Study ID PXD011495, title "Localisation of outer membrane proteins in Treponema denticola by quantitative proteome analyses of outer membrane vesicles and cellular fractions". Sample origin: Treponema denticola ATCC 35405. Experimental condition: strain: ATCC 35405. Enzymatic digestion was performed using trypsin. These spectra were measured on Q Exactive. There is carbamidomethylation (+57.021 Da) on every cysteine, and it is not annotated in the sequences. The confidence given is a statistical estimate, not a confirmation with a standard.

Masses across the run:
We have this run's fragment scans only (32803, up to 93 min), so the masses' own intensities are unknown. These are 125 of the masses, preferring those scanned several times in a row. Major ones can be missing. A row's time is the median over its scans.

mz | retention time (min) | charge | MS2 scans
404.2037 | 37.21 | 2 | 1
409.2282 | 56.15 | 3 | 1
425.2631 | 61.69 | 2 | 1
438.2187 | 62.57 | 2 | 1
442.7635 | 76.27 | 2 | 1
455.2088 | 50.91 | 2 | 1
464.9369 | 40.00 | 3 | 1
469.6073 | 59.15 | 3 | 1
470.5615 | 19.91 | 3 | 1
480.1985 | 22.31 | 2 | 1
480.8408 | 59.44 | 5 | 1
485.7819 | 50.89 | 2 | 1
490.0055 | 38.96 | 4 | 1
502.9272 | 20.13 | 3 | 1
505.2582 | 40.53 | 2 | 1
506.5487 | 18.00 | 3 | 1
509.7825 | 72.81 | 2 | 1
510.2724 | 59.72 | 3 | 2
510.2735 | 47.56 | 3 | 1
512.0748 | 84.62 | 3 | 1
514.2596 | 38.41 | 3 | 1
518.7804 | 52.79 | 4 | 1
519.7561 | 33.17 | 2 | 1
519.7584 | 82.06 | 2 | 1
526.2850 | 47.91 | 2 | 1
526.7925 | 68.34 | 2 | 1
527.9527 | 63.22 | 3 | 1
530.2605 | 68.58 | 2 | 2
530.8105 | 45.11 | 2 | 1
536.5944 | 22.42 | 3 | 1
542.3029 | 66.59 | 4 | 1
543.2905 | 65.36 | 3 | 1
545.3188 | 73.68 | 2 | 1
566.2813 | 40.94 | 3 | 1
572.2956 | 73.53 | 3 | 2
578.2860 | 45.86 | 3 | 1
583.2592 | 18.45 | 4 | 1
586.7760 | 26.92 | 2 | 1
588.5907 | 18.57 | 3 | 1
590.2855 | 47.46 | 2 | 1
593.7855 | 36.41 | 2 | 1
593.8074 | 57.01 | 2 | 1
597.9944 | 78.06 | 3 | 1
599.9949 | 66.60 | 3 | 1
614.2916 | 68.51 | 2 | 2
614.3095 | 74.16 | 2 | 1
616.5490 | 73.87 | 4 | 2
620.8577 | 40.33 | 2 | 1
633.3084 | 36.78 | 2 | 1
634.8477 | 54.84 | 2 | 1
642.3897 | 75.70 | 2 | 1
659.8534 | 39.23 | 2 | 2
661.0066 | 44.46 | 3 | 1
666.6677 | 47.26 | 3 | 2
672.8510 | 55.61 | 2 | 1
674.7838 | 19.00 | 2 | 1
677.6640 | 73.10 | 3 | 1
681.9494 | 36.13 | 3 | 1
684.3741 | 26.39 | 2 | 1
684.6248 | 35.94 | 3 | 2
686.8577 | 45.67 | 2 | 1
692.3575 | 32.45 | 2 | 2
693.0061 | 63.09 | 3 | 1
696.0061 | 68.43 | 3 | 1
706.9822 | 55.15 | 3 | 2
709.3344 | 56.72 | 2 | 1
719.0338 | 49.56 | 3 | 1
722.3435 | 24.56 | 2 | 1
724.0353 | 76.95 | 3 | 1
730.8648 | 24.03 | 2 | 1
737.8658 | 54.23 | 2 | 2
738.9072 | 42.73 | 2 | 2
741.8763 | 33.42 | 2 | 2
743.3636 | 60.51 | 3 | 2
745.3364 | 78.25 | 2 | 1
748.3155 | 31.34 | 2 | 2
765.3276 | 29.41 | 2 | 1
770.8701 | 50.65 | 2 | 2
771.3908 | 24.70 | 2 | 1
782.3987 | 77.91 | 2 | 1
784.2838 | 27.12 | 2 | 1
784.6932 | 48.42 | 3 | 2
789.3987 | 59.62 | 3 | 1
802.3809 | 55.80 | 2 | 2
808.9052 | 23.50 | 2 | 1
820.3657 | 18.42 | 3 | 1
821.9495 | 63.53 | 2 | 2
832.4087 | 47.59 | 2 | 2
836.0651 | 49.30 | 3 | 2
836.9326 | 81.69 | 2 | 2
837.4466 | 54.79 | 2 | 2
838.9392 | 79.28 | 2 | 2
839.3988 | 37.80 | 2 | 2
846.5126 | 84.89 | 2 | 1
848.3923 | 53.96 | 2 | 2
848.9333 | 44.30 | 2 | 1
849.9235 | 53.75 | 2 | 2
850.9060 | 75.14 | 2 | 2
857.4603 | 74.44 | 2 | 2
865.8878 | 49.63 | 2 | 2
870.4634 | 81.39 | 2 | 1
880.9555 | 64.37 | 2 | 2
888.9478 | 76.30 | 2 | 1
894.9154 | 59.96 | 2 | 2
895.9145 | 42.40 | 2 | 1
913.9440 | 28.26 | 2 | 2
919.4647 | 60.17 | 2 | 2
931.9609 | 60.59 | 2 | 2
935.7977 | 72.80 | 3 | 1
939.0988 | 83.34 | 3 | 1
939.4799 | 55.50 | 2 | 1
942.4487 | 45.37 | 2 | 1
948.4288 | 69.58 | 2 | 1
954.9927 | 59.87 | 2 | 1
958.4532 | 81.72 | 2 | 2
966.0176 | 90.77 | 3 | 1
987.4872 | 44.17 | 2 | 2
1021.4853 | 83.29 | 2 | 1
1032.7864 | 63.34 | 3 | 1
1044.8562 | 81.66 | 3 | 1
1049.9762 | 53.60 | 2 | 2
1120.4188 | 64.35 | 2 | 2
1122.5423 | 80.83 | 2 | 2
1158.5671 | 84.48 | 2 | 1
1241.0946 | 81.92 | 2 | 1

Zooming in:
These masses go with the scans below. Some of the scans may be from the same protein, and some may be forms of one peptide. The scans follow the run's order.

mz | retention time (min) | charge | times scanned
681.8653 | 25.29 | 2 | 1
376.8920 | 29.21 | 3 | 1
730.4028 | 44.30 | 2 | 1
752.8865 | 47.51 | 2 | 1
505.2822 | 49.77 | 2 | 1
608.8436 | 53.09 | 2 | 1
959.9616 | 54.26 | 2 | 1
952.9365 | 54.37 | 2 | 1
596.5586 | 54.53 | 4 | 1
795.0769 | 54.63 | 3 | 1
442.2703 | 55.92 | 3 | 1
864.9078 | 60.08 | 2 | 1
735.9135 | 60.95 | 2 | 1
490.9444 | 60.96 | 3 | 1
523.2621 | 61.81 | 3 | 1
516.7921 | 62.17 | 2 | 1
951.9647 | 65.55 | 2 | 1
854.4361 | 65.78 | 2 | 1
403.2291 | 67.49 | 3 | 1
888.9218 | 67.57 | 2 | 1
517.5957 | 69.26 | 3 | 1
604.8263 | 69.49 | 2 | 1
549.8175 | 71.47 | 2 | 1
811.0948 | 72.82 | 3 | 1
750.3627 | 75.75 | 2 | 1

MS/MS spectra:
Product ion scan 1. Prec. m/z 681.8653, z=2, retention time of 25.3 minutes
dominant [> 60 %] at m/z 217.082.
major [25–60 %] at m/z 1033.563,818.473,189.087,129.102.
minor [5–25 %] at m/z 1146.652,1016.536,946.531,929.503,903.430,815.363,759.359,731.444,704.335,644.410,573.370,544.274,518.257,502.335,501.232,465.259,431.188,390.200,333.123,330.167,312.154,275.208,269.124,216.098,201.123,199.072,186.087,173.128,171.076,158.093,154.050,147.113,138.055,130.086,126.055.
Assigned peaks: y1 +K (147.11); y2 +K (275.21); y4 +NI (502.34); y5 +A (573.37); y6 +A (644.41); y7 +S (731.44); y8 +S (818.47); y9 +Q (946.53); y10 +S (1033.56); y11 +I (1146.65); b2 +SE (217.08); b3 +I (330.17); y1-H2O (129.10); y1-NH3 (130.09); y9-NH3 (929.50); y9-NH3++ (465.26); y10-NH3 (1016.54); b2-H2O (199.07); b3-H2O (312.15); a2 (189.09); internal-IS-CO (173.13); internal-IS (201.12); internal-SQ (216.10)
Ranking:
#1 SEISQSSAANIKK: firm, 99%
From: Lipoprotein (TDE_0730, Q73PR6)
Probable second peptide in the scan: NAM[+15.9949]QAQWQNEK, charge 2, m/z 682.31; its peaks: b2 (186.09); b3 (333.12); y3 (390.20); y4 (518.26); y5 (704.34); y7 (903.43)

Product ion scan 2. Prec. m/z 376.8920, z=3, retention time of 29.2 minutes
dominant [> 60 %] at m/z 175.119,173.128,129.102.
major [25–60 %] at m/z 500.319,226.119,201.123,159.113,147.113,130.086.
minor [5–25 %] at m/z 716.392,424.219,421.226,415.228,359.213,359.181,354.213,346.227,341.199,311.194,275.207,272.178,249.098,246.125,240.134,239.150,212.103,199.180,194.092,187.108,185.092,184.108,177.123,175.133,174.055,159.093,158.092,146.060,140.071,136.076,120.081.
Assigned peaks: y1 +K (147.11); y2 +K (275.21); y4 +PQ (500.32); y6 +SE (716.39); y1-H2O (129.10); y1-NH3 (130.09); a2 (199.18)
Ranking:
#1 ILSVSEPQKK: good, 90%
From: Lipoprotein (TDE_0730, Q73PR6)

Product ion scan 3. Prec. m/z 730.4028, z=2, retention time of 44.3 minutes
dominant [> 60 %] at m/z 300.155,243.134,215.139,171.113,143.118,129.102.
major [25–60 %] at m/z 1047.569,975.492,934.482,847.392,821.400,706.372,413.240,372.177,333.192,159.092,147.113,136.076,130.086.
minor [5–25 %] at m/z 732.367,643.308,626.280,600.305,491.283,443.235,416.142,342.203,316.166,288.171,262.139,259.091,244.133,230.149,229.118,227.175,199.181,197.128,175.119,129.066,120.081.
Assigned peaks: y1 +K (147.11); y2 +D (262.14); y4 +TK (491.28); y6 +SQ (706.37); y7 +D (821.40); y8 +I (934.48); y9 +I (1047.57); b2 +AV (171.11); b3 +E (300.16); b4 +I (413.24); y1-H2O (129.10); y1-NH3 (130.09); a2 (143.12); internal-II-CO (199.18); internal-EI-CO (215.14); internal-II (227.18); internal-VE (229.12); internal-TK (230.15); internal-EI (243.13); internal-VEI (342.20)
Ranking:
#1 AVEIIIDSQTKDK: firm, 99%
From: ABC transporter, ATP-binding protein (TDE_0182, Q73RA9)

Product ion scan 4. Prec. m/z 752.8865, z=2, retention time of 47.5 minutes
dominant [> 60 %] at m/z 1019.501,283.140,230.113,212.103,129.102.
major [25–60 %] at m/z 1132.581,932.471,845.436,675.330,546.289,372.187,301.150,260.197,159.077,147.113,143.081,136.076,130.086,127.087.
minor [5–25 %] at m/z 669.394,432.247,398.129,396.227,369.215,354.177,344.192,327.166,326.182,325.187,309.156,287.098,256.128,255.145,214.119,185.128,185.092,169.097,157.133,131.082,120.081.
Assigned peaks: y1 +K (147.11); y2 +I (260.20); y4 +GD (432.25); y5 +N (546.29); y6 +E (675.33); y8 +GI (845.44); y9 +S (932.47); y10 +S (1019.50); y11 +L (1132.58); b2 +AA (143.08); b3 +S (230.11); b4 +A (301.15); b5 +A (372.19); y1-H2O (129.10); y1-NH3 (130.09); b3-H2O (212.10); b4-H2O (283.14); b5-H2O (354.18); a5 (344.19); internal-AS-CO (131.08); internal-AL-CO (157.13); internal-AS (159.08); internal-AL (185.13); internal-NGD (287.10)
Ranking:
#1 AASAALSSGIENGDIK via the M+1 peak: firm, 99%
From: Lipoprotein (TDE_0730, Q73PR6)

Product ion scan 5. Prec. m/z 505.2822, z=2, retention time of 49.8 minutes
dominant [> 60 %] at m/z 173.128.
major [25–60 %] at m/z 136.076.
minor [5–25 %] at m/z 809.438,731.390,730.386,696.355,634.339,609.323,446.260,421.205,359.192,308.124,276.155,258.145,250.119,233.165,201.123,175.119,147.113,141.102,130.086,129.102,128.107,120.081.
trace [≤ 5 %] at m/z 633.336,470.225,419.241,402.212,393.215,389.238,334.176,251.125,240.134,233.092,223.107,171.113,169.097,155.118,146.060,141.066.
Assigned peaks: y1 +K (147.11); y2 +E (276.16); y3 +L (389.24); y4 +G (446.26); y5 +Y (609.32); y6 +S (696.36); y7 +L (809.44); b2 +TV (201.12); y1-H2O (129.10); y1-NH3 (130.09); y2-H2O (258.15); a2 (173.13); internal-GL (171.11); internal-SYG (308.12); internal-YGL (334.18); internal-LSYG (421.21); immonium Y (136.08)
Ranking:
#1 TVLSYGLEK: firm, 99%
From: ABC transporter, ATP-binding protein (TDE_0182, Q73RA9)

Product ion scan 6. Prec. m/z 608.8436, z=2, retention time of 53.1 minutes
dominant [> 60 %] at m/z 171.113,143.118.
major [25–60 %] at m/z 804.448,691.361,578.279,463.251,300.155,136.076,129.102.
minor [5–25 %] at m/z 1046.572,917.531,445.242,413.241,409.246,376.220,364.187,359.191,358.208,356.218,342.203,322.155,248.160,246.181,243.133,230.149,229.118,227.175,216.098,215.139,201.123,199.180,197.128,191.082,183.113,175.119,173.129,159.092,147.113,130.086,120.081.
Relative to scan 3, this peptide measures about 243.12 Da lighter. Recurring here: scan 3's b2, b3, b4 and y1. Moved by the same mass: that scan's y4 to 248.16 (y2 here), y6 to 463.25 (y4 here), y7 to 578.28 (y5 here), y8 to 691.36 (y6 here), y9 to 804.45 (y7 here).
Assigned peaks: y1 +K (147.11); y2 +T (248.16); y3 +Q (376.22); y4 +S (463.25); y5 +D (578.28); y6 +I (691.36); y7 +I (804.45); y8 +I (917.53); y9 +E (1046.57); b2 +AV (171.11); b3 +E (300.16); b4 +I (413.24); y1-H2O (129.10); y1-NH3 (130.09); y2-H2O (230.15); y3-H2O (358.21); y3-NH3 (359.19); y4-H2O (445.24); a2 (143.12); internal-II-CO (199.18); internal-VE-CO (201.12); internal-EI-CO (215.14); internal-SQ (216.10); internal-II (227.18); internal-VE (229.12); internal-EI (243.13); internal-VEI (342.20); internal-EII (356.22)
Ranking:
#1 AVEIIIDSQTK: firm, 99%
From: ABC transporter, ATP-binding protein (TDE_0182, Q73RA9)

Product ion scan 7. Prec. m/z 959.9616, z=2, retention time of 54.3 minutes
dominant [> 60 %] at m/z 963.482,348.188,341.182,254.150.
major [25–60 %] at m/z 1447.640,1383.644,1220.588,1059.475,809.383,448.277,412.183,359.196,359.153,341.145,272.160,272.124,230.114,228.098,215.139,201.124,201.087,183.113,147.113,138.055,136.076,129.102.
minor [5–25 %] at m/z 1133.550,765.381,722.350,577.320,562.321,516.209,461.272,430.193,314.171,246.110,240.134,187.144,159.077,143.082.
Assigned peaks: y1 +K (147.11); y4 +TTV (448.28); y5 +E (577.32); y7 +GM (765.38); y9 +PT (963.48); y13 (1447.64); b2 +LT (215.14); b3 +G (272.16); b4 +S (359.20); y1-H2O (129.10); y11-CH4SO (1133.55); y12-CH4SO (1220.59); y13-CH4SO (1383.64); b3-H2O (254.15); b4-H2O (341.18); a2 (187.14); internal-TG (159.08); internal-SI-H2O (183.11); internal-SI (201.12); internal-TGS-H2O (228.10); internal-TGS (246.11); internal-PTGME (516.21); immonium Y (136.08)
Ranking:
#1 LTGSIYSSM[+15.9949]PTGMETTVK: firm, 99%
From: ABC transporter, ATP-binding protein (TDE_0182, Q73RA9)

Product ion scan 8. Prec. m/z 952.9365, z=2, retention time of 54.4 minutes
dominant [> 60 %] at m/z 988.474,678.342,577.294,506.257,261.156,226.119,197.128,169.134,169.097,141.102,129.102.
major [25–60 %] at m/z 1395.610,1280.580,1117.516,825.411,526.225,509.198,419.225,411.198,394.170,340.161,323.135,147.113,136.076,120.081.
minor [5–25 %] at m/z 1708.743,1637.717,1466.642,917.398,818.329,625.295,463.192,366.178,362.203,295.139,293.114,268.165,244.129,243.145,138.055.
Assigned peaks: y1 +K (147.11); y2 +N (261.16); y3 +T (362.20); y4 +G (419.23); y5 +S (506.26); y6 +A (577.29); y7 +T (678.34); y8 +F (825.41); y9 +Y (988.47); y10 +E (1117.52); y11 +Y (1280.58); y12 +D (1395.61); y13 +A (1466.64); y15 +GN (1637.72); y16 +A (1708.74); b2 +VP (197.13); b3 +A (268.17); b7 (625.30); b9 +YE (917.40); y1-H2O (129.10); y2-H2O (243.15); y2-NH3 (244.13); a2 (169.13); internal-PA-CO (141.10); internal-PA (169.10); internal-PAG (226.12); internal-YE (293.11); internal-PAGN (340.16); internal-PAGNA (411.20); internal-PAGNAD (526.23); immonium F (120.08); immonium Y (136.08)
Ranking:
#1 VPAGNADYEYFTASGTNK: firm, 99%
From: Lipoprotein (TDE_0730, Q73PR6)

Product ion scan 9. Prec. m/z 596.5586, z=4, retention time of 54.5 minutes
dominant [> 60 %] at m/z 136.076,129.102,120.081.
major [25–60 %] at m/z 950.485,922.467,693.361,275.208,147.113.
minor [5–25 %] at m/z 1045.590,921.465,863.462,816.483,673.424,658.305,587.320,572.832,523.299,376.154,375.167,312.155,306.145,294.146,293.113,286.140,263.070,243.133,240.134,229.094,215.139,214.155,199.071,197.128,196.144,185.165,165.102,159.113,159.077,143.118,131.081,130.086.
Assigned peaks: y1 +K (147.11); y2 +K (275.21); y6 (673.42); y9 +DEK (1045.59); y9++ (523.30); y10++ +V (572.83); y18+++ (693.36); b2 +TG (159.08); b3 +F (306.15); y1-H2O (129.10); y1-NH3 (130.09); b4-H2O (375.17); a2 (131.08); internal-EL-CO (215.14); internal-NN (229.09); internal-EL (243.13); internal-GEV (286.14); internal-YE (293.11); immonium F (120.08); immonium Y (136.08)
Ranking:
#1 TGFSVNNNYELVDEKGEVIKK: good, 90%
From: ABC transporter, ATP-binding protein (TDE_0182, Q73RA9)

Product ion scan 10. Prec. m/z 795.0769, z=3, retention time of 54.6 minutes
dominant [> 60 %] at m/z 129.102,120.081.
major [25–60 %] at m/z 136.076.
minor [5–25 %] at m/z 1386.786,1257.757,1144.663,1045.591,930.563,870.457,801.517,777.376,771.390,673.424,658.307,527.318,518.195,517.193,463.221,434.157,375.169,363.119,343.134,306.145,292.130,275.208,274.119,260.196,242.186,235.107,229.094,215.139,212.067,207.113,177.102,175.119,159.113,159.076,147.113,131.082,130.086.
Same neutral mass as scan 9, at another charge and at about the same time. The peaks in common include that scan's b2, b3, y1, y2, y6 and y9.
Assigned peaks: y1 +K (147.11); y2 +K (275.21); y6 (673.42); y7 +K (801.52); y8 +E (930.56); y9 +D (1045.59); y10 +V (1144.66); y12 +EL (1386.79); b2 +TG (159.08); b3 +F (306.15); y1-H2O (129.10); y1-NH3 (130.09); b4-H2O (375.17); a2 (131.08); internal-FS-CO (207.11); internal-NN (229.09); internal-FS (235.11); internal-IK (242.19); internal-GFS-H2O (274.12); internal-GFS (292.13); internal-NNN (343.13); immonium F (120.08); immonium Y (136.08)
Ranking:
#1 TGFSVNNNYELVDEKGEVIKK: firm, 99%
From: ABC transporter, ATP-binding protein (TDE_0182, Q73RA9)

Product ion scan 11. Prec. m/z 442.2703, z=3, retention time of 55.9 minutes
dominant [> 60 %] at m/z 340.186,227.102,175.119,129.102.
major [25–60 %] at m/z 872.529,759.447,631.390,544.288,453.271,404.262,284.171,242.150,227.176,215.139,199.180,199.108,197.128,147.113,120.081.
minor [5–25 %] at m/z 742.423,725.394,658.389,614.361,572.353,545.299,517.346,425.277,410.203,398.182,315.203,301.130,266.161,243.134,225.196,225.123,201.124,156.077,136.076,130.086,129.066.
Assigned peaks: y1 +R (175.12); y3 +TK (404.26); y4 +L (517.35); y5 +N (631.39); y6 +Q (759.45); y7 +L (872.53); b2 +PE (227.10); b3 +I (340.19); b4 +I (453.27); y5-NH3 (614.36); y6-NH3 (742.42); a2 (199.11); a4 (425.28); internal-LT-H2O (197.13); internal-II-CO (199.18); internal-LT (215.14); internal-EI-H2O (225.12); internal-II (227.18); internal-LQ (242.15); internal-EI (243.13)
Ranking:
#1 PEIILQNLTKR: firm, 99%
From: ABC transporter, ATP-binding protein (TDE_0182, Q73RA9)

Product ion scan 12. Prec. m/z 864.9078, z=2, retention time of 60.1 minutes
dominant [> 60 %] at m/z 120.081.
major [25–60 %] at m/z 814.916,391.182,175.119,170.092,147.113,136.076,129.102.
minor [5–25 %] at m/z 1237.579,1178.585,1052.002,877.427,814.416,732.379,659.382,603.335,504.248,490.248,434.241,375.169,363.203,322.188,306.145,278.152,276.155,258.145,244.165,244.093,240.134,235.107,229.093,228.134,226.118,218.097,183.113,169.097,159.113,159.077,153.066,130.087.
Compared with scan 9, the neutral mass is about 654.40 Da lighter. The peaks in common include that scan's b2, b3 and y1. Shifted by that mass: scan 9's y9 to 391.18 (y3 here).
Assigned peaks: y1 +K (147.11); y2 +E (276.16); y3 +D (391.18); y4 +V (490.25); y5 +L (603.34); y6 +E (732.38); y10 (1237.58); b2 +TG (159.08); b3 +F (306.15); y1-H2O (129.10); y1-NH3 (130.09); y2-H2O (258.15); y7-H2O (877.43); b4-H2O (375.17); a3 (278.15); internal-NN (229.09); internal-FS (235.11); immonium F (120.08); immonium Y (136.08)
Ranking:
#1 TGFSVNNNYELVDEK: firm, 99%
From: ABC transporter, ATP-binding protein (TDE_0182, Q73RA9)

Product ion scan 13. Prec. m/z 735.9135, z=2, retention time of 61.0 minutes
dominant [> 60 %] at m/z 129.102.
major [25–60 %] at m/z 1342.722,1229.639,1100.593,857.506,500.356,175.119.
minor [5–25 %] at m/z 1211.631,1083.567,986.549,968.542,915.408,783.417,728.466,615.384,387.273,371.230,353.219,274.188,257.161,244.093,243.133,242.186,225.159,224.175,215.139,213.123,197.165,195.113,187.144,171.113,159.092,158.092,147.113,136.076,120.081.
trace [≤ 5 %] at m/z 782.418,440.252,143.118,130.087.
Assigned peaks: y1 +R (175.12); y2 +V (274.19); y3 +I (387.27); y4 +L (500.36); y5 +D (615.38); y6 +I (728.47); y7 +E (857.51); y8 +E (986.55); y9 +N (1100.59); y10 +E (1229.64); y11 +L (1342.72); b2 +KL (242.19); b3 +E (371.23); y1-NH3 (158.09); y2-NH3 (257.16); y8-H2O (968.54); y9-NH3 (1083.57); y10-H2O (1211.63); b2-H2O (224.18); b2-NH3 (225.16); b3-H2O (353.22); internal-LE-CO (215.14); internal-LE (243.13); internal-EN (244.09)
Ranking:
#1 KLENEEIDLIVR: firm, 99%
From: ABC transporter, ATP-binding protein (TDE_0182, Q73RA9)

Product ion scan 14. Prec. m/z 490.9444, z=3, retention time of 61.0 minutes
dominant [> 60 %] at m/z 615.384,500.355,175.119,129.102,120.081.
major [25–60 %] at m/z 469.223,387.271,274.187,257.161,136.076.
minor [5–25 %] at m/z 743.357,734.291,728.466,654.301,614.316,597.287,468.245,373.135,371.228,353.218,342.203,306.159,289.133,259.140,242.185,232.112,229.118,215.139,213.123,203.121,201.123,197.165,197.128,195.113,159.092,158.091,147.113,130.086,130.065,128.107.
The same neutral mass as scan 13, in a different charge state and at about the same time. Shared peaks include that scan's b2, b3, y1, y2, y3, y4, y5 and y6.
Assigned peaks: y1 +R (175.12); y2 +V (274.19); y3 +I (387.27); y4 +L (500.36); y5 +D (615.38); y6 +I (728.47); b2 +KL (242.19); b3 +E (371.23); b5 +NE (614.32); b6 +E (743.36); y1-NH3 (158.09); y2-NH3 (257.16); b3-H2O (353.22); b4-NH3 (468.25); b5-NH3 (597.29); internal-ID-CO (201.12); internal-ID (229.12); internal-IDL (342.20); internal-ENE (373.14)
Ranking:
#1 KLENEEIDLIVR: firm, 99%
From: ABC transporter, ATP-binding protein (TDE_0182, Q73RA9)

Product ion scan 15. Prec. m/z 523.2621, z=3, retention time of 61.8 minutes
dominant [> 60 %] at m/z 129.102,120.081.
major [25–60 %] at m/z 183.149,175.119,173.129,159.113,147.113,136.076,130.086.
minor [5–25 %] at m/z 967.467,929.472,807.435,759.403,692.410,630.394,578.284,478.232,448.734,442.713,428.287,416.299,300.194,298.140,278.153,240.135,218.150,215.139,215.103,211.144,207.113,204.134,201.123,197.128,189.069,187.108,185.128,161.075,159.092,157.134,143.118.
Assigned peaks: y1 +R (175.12); y3 +IK (416.30); y5 +FE (692.41); y6 +D (807.44); y7 +C (967.47); a2 (215.14); immonium F (120.08)
Ranking:
#1 EIM[+15.9949]PLCDFEIKR via the M+1 peak: fair, 70%
#2 something unlisted: speculative, 30%
From: ABC transporter, ATP-binding protein (TDE_0182, Q73RA9), if the peptide is right

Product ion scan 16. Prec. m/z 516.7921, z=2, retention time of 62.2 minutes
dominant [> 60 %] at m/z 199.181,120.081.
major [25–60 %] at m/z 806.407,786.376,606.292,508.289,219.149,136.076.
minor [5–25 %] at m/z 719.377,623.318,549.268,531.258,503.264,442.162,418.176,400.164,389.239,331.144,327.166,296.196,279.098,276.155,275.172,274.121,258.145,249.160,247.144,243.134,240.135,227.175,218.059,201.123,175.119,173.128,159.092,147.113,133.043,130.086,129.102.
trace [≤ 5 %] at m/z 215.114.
Assigned peaks: y1 +K (147.11); y2 +E (276.16); y3 +L (389.24); y4 +C (549.27); y5 +G (606.29); y6 +L (719.38); y7 +S (806.41); b2 +LI (227.18); y1-H2O (129.10); y1-NH3 (130.09); y2-H2O (258.15); y4-H2O (531.26); b3-H2O (296.20); a2 (199.18); internal-IS-CO (173.13); internal-IS (201.12); internal-GC (218.06); internal-LE (243.13); internal-CL (274.12); internal-LGC (331.14); internal-SLGC (418.18); immonium C(cam) (133.04)
Ranking:
#1 LISLGCLEK: firm, 99%
From: ABC transporter, ATP-binding protein (TDE_0182, Q73RA9)

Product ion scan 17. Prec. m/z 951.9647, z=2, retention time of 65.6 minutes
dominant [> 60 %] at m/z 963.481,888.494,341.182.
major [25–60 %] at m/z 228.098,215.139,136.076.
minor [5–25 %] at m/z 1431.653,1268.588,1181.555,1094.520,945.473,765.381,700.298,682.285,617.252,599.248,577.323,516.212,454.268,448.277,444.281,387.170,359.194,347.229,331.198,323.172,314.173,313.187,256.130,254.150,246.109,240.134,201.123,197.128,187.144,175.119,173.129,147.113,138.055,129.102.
Compared with scan 7, this peptide measures about 15.99 Da lighter. Shared peaks include scan 7's b2, b4, y1, y4, y5, y7 and y9. Shifted by that mass: scan 7's y13 to 1431.65.
Assigned peaks: y1 +K (147.11); y3 +TV (347.23); y4 +T (448.28); y5 +E (577.32); y7 +GM (765.38); y9 +PT (963.48); y10 +M (1094.52); y11 +S (1181.56); y12 +S (1268.59); y13 +Y (1431.65); b2 +LT (215.14); b4 +GS (359.19); y1-H2O (129.10); y9-H2O (945.47); b2-H2O (197.13); b3-H2O (254.15); b4-H2O (341.18); b5-H2O (454.27); a2 (187.14); a4 (331.20); internal-SI-CO (173.13); internal-SI (201.12); internal-TGS-H2O (228.10); internal-TGS (246.11); internal-PTG (256.13); internal-MPTG (387.17); internal-PTGME (516.21); immonium Y (136.08)
Ranking:
#1 LTGSIYSSMPTGMETTVK: firm, 99%
From: ABC transporter, ATP-binding protein (TDE_0182, Q73RA9)

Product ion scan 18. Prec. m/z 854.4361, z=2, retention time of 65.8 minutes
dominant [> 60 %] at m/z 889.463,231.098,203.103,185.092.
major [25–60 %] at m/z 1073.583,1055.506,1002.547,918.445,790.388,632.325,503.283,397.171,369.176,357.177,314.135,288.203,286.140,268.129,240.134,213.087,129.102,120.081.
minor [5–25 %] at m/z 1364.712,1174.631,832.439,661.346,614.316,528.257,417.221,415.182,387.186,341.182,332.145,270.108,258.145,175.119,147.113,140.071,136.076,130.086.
Assigned peaks: y1 +K (147.11); y4 +NLE (503.28); y5 +E (632.33); y7 +SI (832.44); y8 +G (889.46); y9 +L (1002.55); y10 +A (1073.58); y11 +T (1174.63); b2 +TE (231.10); b3 +T (332.15); y1-H2O (129.10); y1-NH3 (130.09); y2-H2O (258.15); y5-H2O (614.32); b2-H2O (213.09); b3-H2O (314.14); b4-H2O (415.18); a2 (203.10); internal-IEN (357.18); internal-GSIE (387.19)
Ranking:
#1 TETTTTALGSIENLEK: firm, 99%
From: Lipoprotein (TDE_0730, Q73PR6)

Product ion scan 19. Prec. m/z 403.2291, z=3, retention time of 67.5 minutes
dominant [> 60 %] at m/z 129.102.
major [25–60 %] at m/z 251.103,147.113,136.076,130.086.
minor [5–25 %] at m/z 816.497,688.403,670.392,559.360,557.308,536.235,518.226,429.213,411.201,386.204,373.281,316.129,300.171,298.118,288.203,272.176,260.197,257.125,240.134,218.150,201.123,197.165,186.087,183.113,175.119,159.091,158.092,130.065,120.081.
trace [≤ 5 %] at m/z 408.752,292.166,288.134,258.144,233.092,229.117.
Assigned peaks: y1 +K (147.11); y2 +L (260.20); y3 +L (373.28); y4 +W (559.36); y5 +E (688.40); y6 +K (816.50); y6++ (408.75); b2 +ID (229.12); y1-H2O (129.10); y1-NH3 (130.09); y5-H2O (670.39); a2 (201.12); internal-KE-H2O (240.13); internal-KE (258.14); internal-WL-CO (272.18); internal-EW-CO (288.13); internal-YK (292.17); internal-EW-H2O (298.12); internal-WL (300.17); internal-EW (316.13); internal-EWL-H2O (411.20); internal-EWL (429.21); internal-DYKE (536.24); internal-KEWL (557.31); immonium Y (136.08); immonium W (159.09)
Ranking:
#1 IDYKEWLLK: firm, 99%
From: ABC transporter, ATP-binding protein (TDE_0182, Q73RA9)

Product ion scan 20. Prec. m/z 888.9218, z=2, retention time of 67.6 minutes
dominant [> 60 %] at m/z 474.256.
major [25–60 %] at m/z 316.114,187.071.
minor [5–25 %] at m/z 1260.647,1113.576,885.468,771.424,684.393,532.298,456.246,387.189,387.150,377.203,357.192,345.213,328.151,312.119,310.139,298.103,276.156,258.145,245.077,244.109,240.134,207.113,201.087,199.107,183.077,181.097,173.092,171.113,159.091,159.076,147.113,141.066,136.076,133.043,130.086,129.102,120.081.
Assigned peaks: y1 +K (147.11); y2 +E (276.16); y3 +T (377.20); y4 +P (474.26); y6 +PI (684.39); y7 +S (771.42); y8 +N (885.47); y10 +DL (1113.58); y11 +F (1260.65); b2 +AD (187.07); b3 +E (316.11); b4 +A (387.15); y1-H2O (129.10); y1-NH3 (130.09); y2-H2O (258.15); y4-H2O (456.25); b3-H2O (298.10); a2 (159.08); internal-PT-CO (171.11); internal-EA-CO (173.09); internal-PT-H2O (181.10); internal-EA-H2O (183.08); internal-PT (199.11); internal-EA (201.09); internal-DE (245.08); internal-PTE-H2O (310.14); internal-PTE (328.15); immonium F (120.08)
Ranking:
#1 ADEAEFDLNSPIPTEK via the M+1 peak: firm, 99%
From: ABC transporter, ATP-binding protein (TDE_0182, Q73RA9)

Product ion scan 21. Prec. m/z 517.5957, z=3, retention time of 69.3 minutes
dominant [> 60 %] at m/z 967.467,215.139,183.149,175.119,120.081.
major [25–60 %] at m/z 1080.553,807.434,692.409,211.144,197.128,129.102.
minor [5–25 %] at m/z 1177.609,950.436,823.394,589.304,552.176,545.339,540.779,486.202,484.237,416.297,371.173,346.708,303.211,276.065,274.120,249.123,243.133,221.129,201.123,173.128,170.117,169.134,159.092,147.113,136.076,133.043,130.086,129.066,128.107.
Assigned peaks: y1 +R (175.12); y2 +K (303.21); y3 +I (416.30); y4 +E (545.34); y5 +F (692.41); y5++ (346.71); y6 +D (807.43); y7 +C (967.47); y7++ (484.24); y8 +L (1080.55); y8++ (540.78); y9 +P (1177.61); y9++ (589.30); b2 +EI (243.13); y7-NH3 (950.44); a2 (215.14); internal-PL-CO (183.15); internal-PL (211.14); internal-LC (274.12); internal-CD (276.07); internal-PLC (371.17); internal-PLCD (486.20); internal-CDFE (552.18); immonium F (120.08); immonium C(cam) (133.04)
Ranking:
#1 EIMPLCDFEIKR: firm, 99%
From: ABC transporter, ATP-binding protein (TDE_0182, Q73RA9)

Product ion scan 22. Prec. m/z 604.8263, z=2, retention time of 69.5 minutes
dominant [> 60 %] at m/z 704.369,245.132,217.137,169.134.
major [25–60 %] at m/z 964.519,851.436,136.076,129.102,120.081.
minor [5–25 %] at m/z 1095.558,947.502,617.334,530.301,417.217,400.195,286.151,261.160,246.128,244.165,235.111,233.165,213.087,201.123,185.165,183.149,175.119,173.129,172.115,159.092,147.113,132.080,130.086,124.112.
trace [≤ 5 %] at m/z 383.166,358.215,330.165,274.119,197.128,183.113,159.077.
Assigned peaks: y1 +R (175.12); y3 +NQ (417.22); y4 +L (530.30); y5 +S (617.33); y6 +S (704.37); y7 +F (851.44); y8 +L (964.52); y9 +M (1095.56); b2 +IM (245.13); b3 +L (358.22); y2-NH3 (286.15); y3-NH3 (400.20); y8-NH3 (947.50); a2 (217.14); internal-SL-CO (173.13); internal-SL-H2O (183.11); internal-SL (201.12); internal-LF-CO (233.17); internal-LF (261.16); immonium F (120.08)
Ranking:
#1 IMLFSSLNQR: firm, 99%
From: ABC transporter, ATP-binding protein (TDE_0182, Q73RA9)

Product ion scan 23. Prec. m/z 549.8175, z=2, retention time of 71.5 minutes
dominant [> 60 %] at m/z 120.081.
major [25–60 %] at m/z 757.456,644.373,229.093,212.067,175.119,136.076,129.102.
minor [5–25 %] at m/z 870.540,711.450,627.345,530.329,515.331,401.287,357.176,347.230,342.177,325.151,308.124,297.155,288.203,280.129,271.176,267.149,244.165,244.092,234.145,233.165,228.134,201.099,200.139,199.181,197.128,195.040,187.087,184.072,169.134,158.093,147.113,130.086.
Assigned peaks: y1 +R (175.12); y2 +I (288.20); y3 +I (401.29); y4 +E (530.33); y5 +N (644.37); y6 +I (757.46); y7 +L (870.54); b2 +NN (229.09); b3 +L (342.18); y1-NH3 (158.09); y2-NH3 (271.18); y5-NH3 (627.35); b2-NH3 (212.07); b3-NH3 (325.15); a2 (201.10); internal-NL-CO (200.14); internal-NL (228.13); internal-NE (244.09); internal-INE (357.18)
Ranking:
#1 NNLINEIIR: firm, 99%
From: Lipoprotein (TDE_0730, Q73PR6)

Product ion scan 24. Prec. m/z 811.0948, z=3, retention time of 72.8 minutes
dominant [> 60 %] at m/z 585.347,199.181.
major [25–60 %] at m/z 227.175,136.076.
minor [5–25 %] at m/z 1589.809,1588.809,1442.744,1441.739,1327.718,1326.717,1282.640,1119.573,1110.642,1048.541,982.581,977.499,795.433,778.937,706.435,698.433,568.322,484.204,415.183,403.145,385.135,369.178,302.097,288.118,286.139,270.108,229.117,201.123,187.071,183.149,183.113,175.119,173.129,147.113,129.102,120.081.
Assigned peaks: y1 +R (175.12); y5 (585.35); y6 +I (698.43); y9 +GIN (982.58); y10 +Q (1110.64); y12 +SE (1326.72); y13 +D (1441.74); y14 +F (1588.81); b2 +II (227.18); y5-NH3 (568.32); b21-NH3++ (1119.57); a2 (199.18); internal-TV-CO (173.13); internal-TV-H2O (183.11); internal-GE (187.07); internal-TV (201.12); internal-ID (229.12); internal-GET-H2O (270.11); internal-IDG (286.14); internal-GET (288.12); internal-DGE (302.10); internal-DGET (403.15); internal-IDGE (415.18); immonium F (120.08); y12 isotope (1327.72); y13 isotope (1442.74); y14 isotope (1589.81)
Ranking:
#1 IIIDGETVFDSEQGINIPANKR via the M+2 peak: good, 90%
From: ABC transporter, ATP-binding protein (TDE_0182, Q73RA9)

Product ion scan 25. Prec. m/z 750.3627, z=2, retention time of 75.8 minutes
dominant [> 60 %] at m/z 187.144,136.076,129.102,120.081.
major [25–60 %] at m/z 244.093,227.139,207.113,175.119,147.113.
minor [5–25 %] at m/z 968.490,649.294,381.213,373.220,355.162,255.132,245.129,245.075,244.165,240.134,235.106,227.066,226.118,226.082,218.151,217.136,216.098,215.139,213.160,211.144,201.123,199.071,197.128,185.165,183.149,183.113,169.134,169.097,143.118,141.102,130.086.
Assigned peaks: y1 +K (147.11); y2 +A (218.15); y3 +Y (381.21); b2 +NE (244.09); y1-H2O (129.10); y1-NH3 (130.09); y2-NH3 (201.12); b2-H2O (226.08); b2-NH3 (227.07); a2 (216.10); internal-PAA (240.13); internal-PAAD (355.16); internal-PAADFF (649.29); immonium F (120.08); immonium Y (136.08)
Ranking:
#1 NENPAADFFIYAK: fair, 70%
#2 something unlisted: speculative, 30%
From: Lipoprotein (TDE_0730, Q73PR6), if the peptide is right

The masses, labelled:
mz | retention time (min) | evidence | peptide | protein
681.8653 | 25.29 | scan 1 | SEISQSSAANIKK | Lipoprotein (Q73PR6)
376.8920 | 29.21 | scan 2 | ILSVSEPQKK | Lipoprotein (Q73PR6)
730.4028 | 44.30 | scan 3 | AVEIIIDSQTKDK | ABC transporter, ATP-binding protein (Q73RA9)
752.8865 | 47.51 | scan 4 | AASAALSSGIENGDIK via the M+1 peak | Lipoprotein (Q73PR6)
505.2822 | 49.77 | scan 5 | TVLSYGLEK | ABC transporter, ATP-binding protein (Q73RA9)
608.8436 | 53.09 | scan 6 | AVEIIIDSQTK | ABC transporter, ATP-binding protein (Q73RA9)
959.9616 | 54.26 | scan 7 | LTGSIYSSM[+15.9949]PTGMETTVK | ABC transporter, ATP-binding protein (Q73RA9)
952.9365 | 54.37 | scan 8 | VPAGNADYEYFTASGTNK | Lipoprotein (Q73PR6)
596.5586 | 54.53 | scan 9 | TGFSVNNNYELVDEKGEVIKK | ABC transporter, ATP-binding protein (Q73RA9)
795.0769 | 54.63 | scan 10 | TGFSVNNNYELVDEKGEVIKK | ABC transporter, ATP-binding protein (Q73RA9)
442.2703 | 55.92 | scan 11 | PEIILQNLTKR | ABC transporter, ATP-binding protein (Q73RA9)
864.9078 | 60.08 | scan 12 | TGFSVNNNYELVDEK | ABC transporter, ATP-binding protein (Q73RA9)
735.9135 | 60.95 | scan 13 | KLENEEIDLIVR | ABC transporter, ATP-binding protein (Q73RA9)
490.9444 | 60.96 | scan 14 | KLENEEIDLIVR | ABC transporter, ATP-binding protein (Q73RA9)
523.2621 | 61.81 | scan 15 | EIM[+15.9949]PLCDFEIKR via the M+1 peak (uncertain) | ABC transporter, ATP-binding protein (Q73RA9), if the peptide is right
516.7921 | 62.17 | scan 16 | LISLGCLEK | ABC transporter, ATP-binding protein (Q73RA9)
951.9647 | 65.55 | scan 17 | LTGSIYSSMPTGMETTVK | ABC transporter, ATP-binding protein (Q73RA9)
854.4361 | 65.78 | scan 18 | TETTTTALGSIENLEK | Lipoprotein (Q73PR6)
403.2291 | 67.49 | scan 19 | IDYKEWLLK | ABC transporter, ATP-binding protein (Q73RA9)
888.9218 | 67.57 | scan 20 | ADEAEFDLNSPIPTEK via the M+1 peak | ABC transporter, ATP-binding protein (Q73RA9)
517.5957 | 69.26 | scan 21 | EIMPLCDFEIKR | ABC transporter, ATP-binding protein (Q73RA9)
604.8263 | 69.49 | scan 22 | IMLFSSLNQR | ABC transporter, ATP-binding protein (Q73RA9)
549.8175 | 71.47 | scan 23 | NNLINEIIR | Lipoprotein (Q73PR6)
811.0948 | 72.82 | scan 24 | IIIDGETVFDSEQGINIPANKR via the M+2 peak | ABC transporter, ATP-binding protein (Q73RA9)
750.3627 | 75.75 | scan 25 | NENPAADFFIYAK (uncertain) | Lipoprotein (Q73PR6), if the peptide is right

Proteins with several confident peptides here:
- Scans 1, 2, 4, 8, 18 and 23: 6 peptides of Lipoprotein (TDE_0730, Q73PR6). These scans cover residues 40-57, 68-76, 84-99, 103-115, 158-167 and 187-202 of its 463 residues. Scan 25 may belong here too.
- Scans 3, 5, 6, 7, 9, 10, 11, 12, 13, 14, 16, 17, 19, 20, 21, 22 and 24: 14 peptides of ABC transporter, ATP-binding protein (TDE_0182, Q73RA9). These scans cover residues 2-12, 60-81, 111-122, 136-148, 176-184, 213-233, 236-247, 404-412, 447-462, 481-498 and 531-549 of its 549 residues. Scan 15 may belong here too.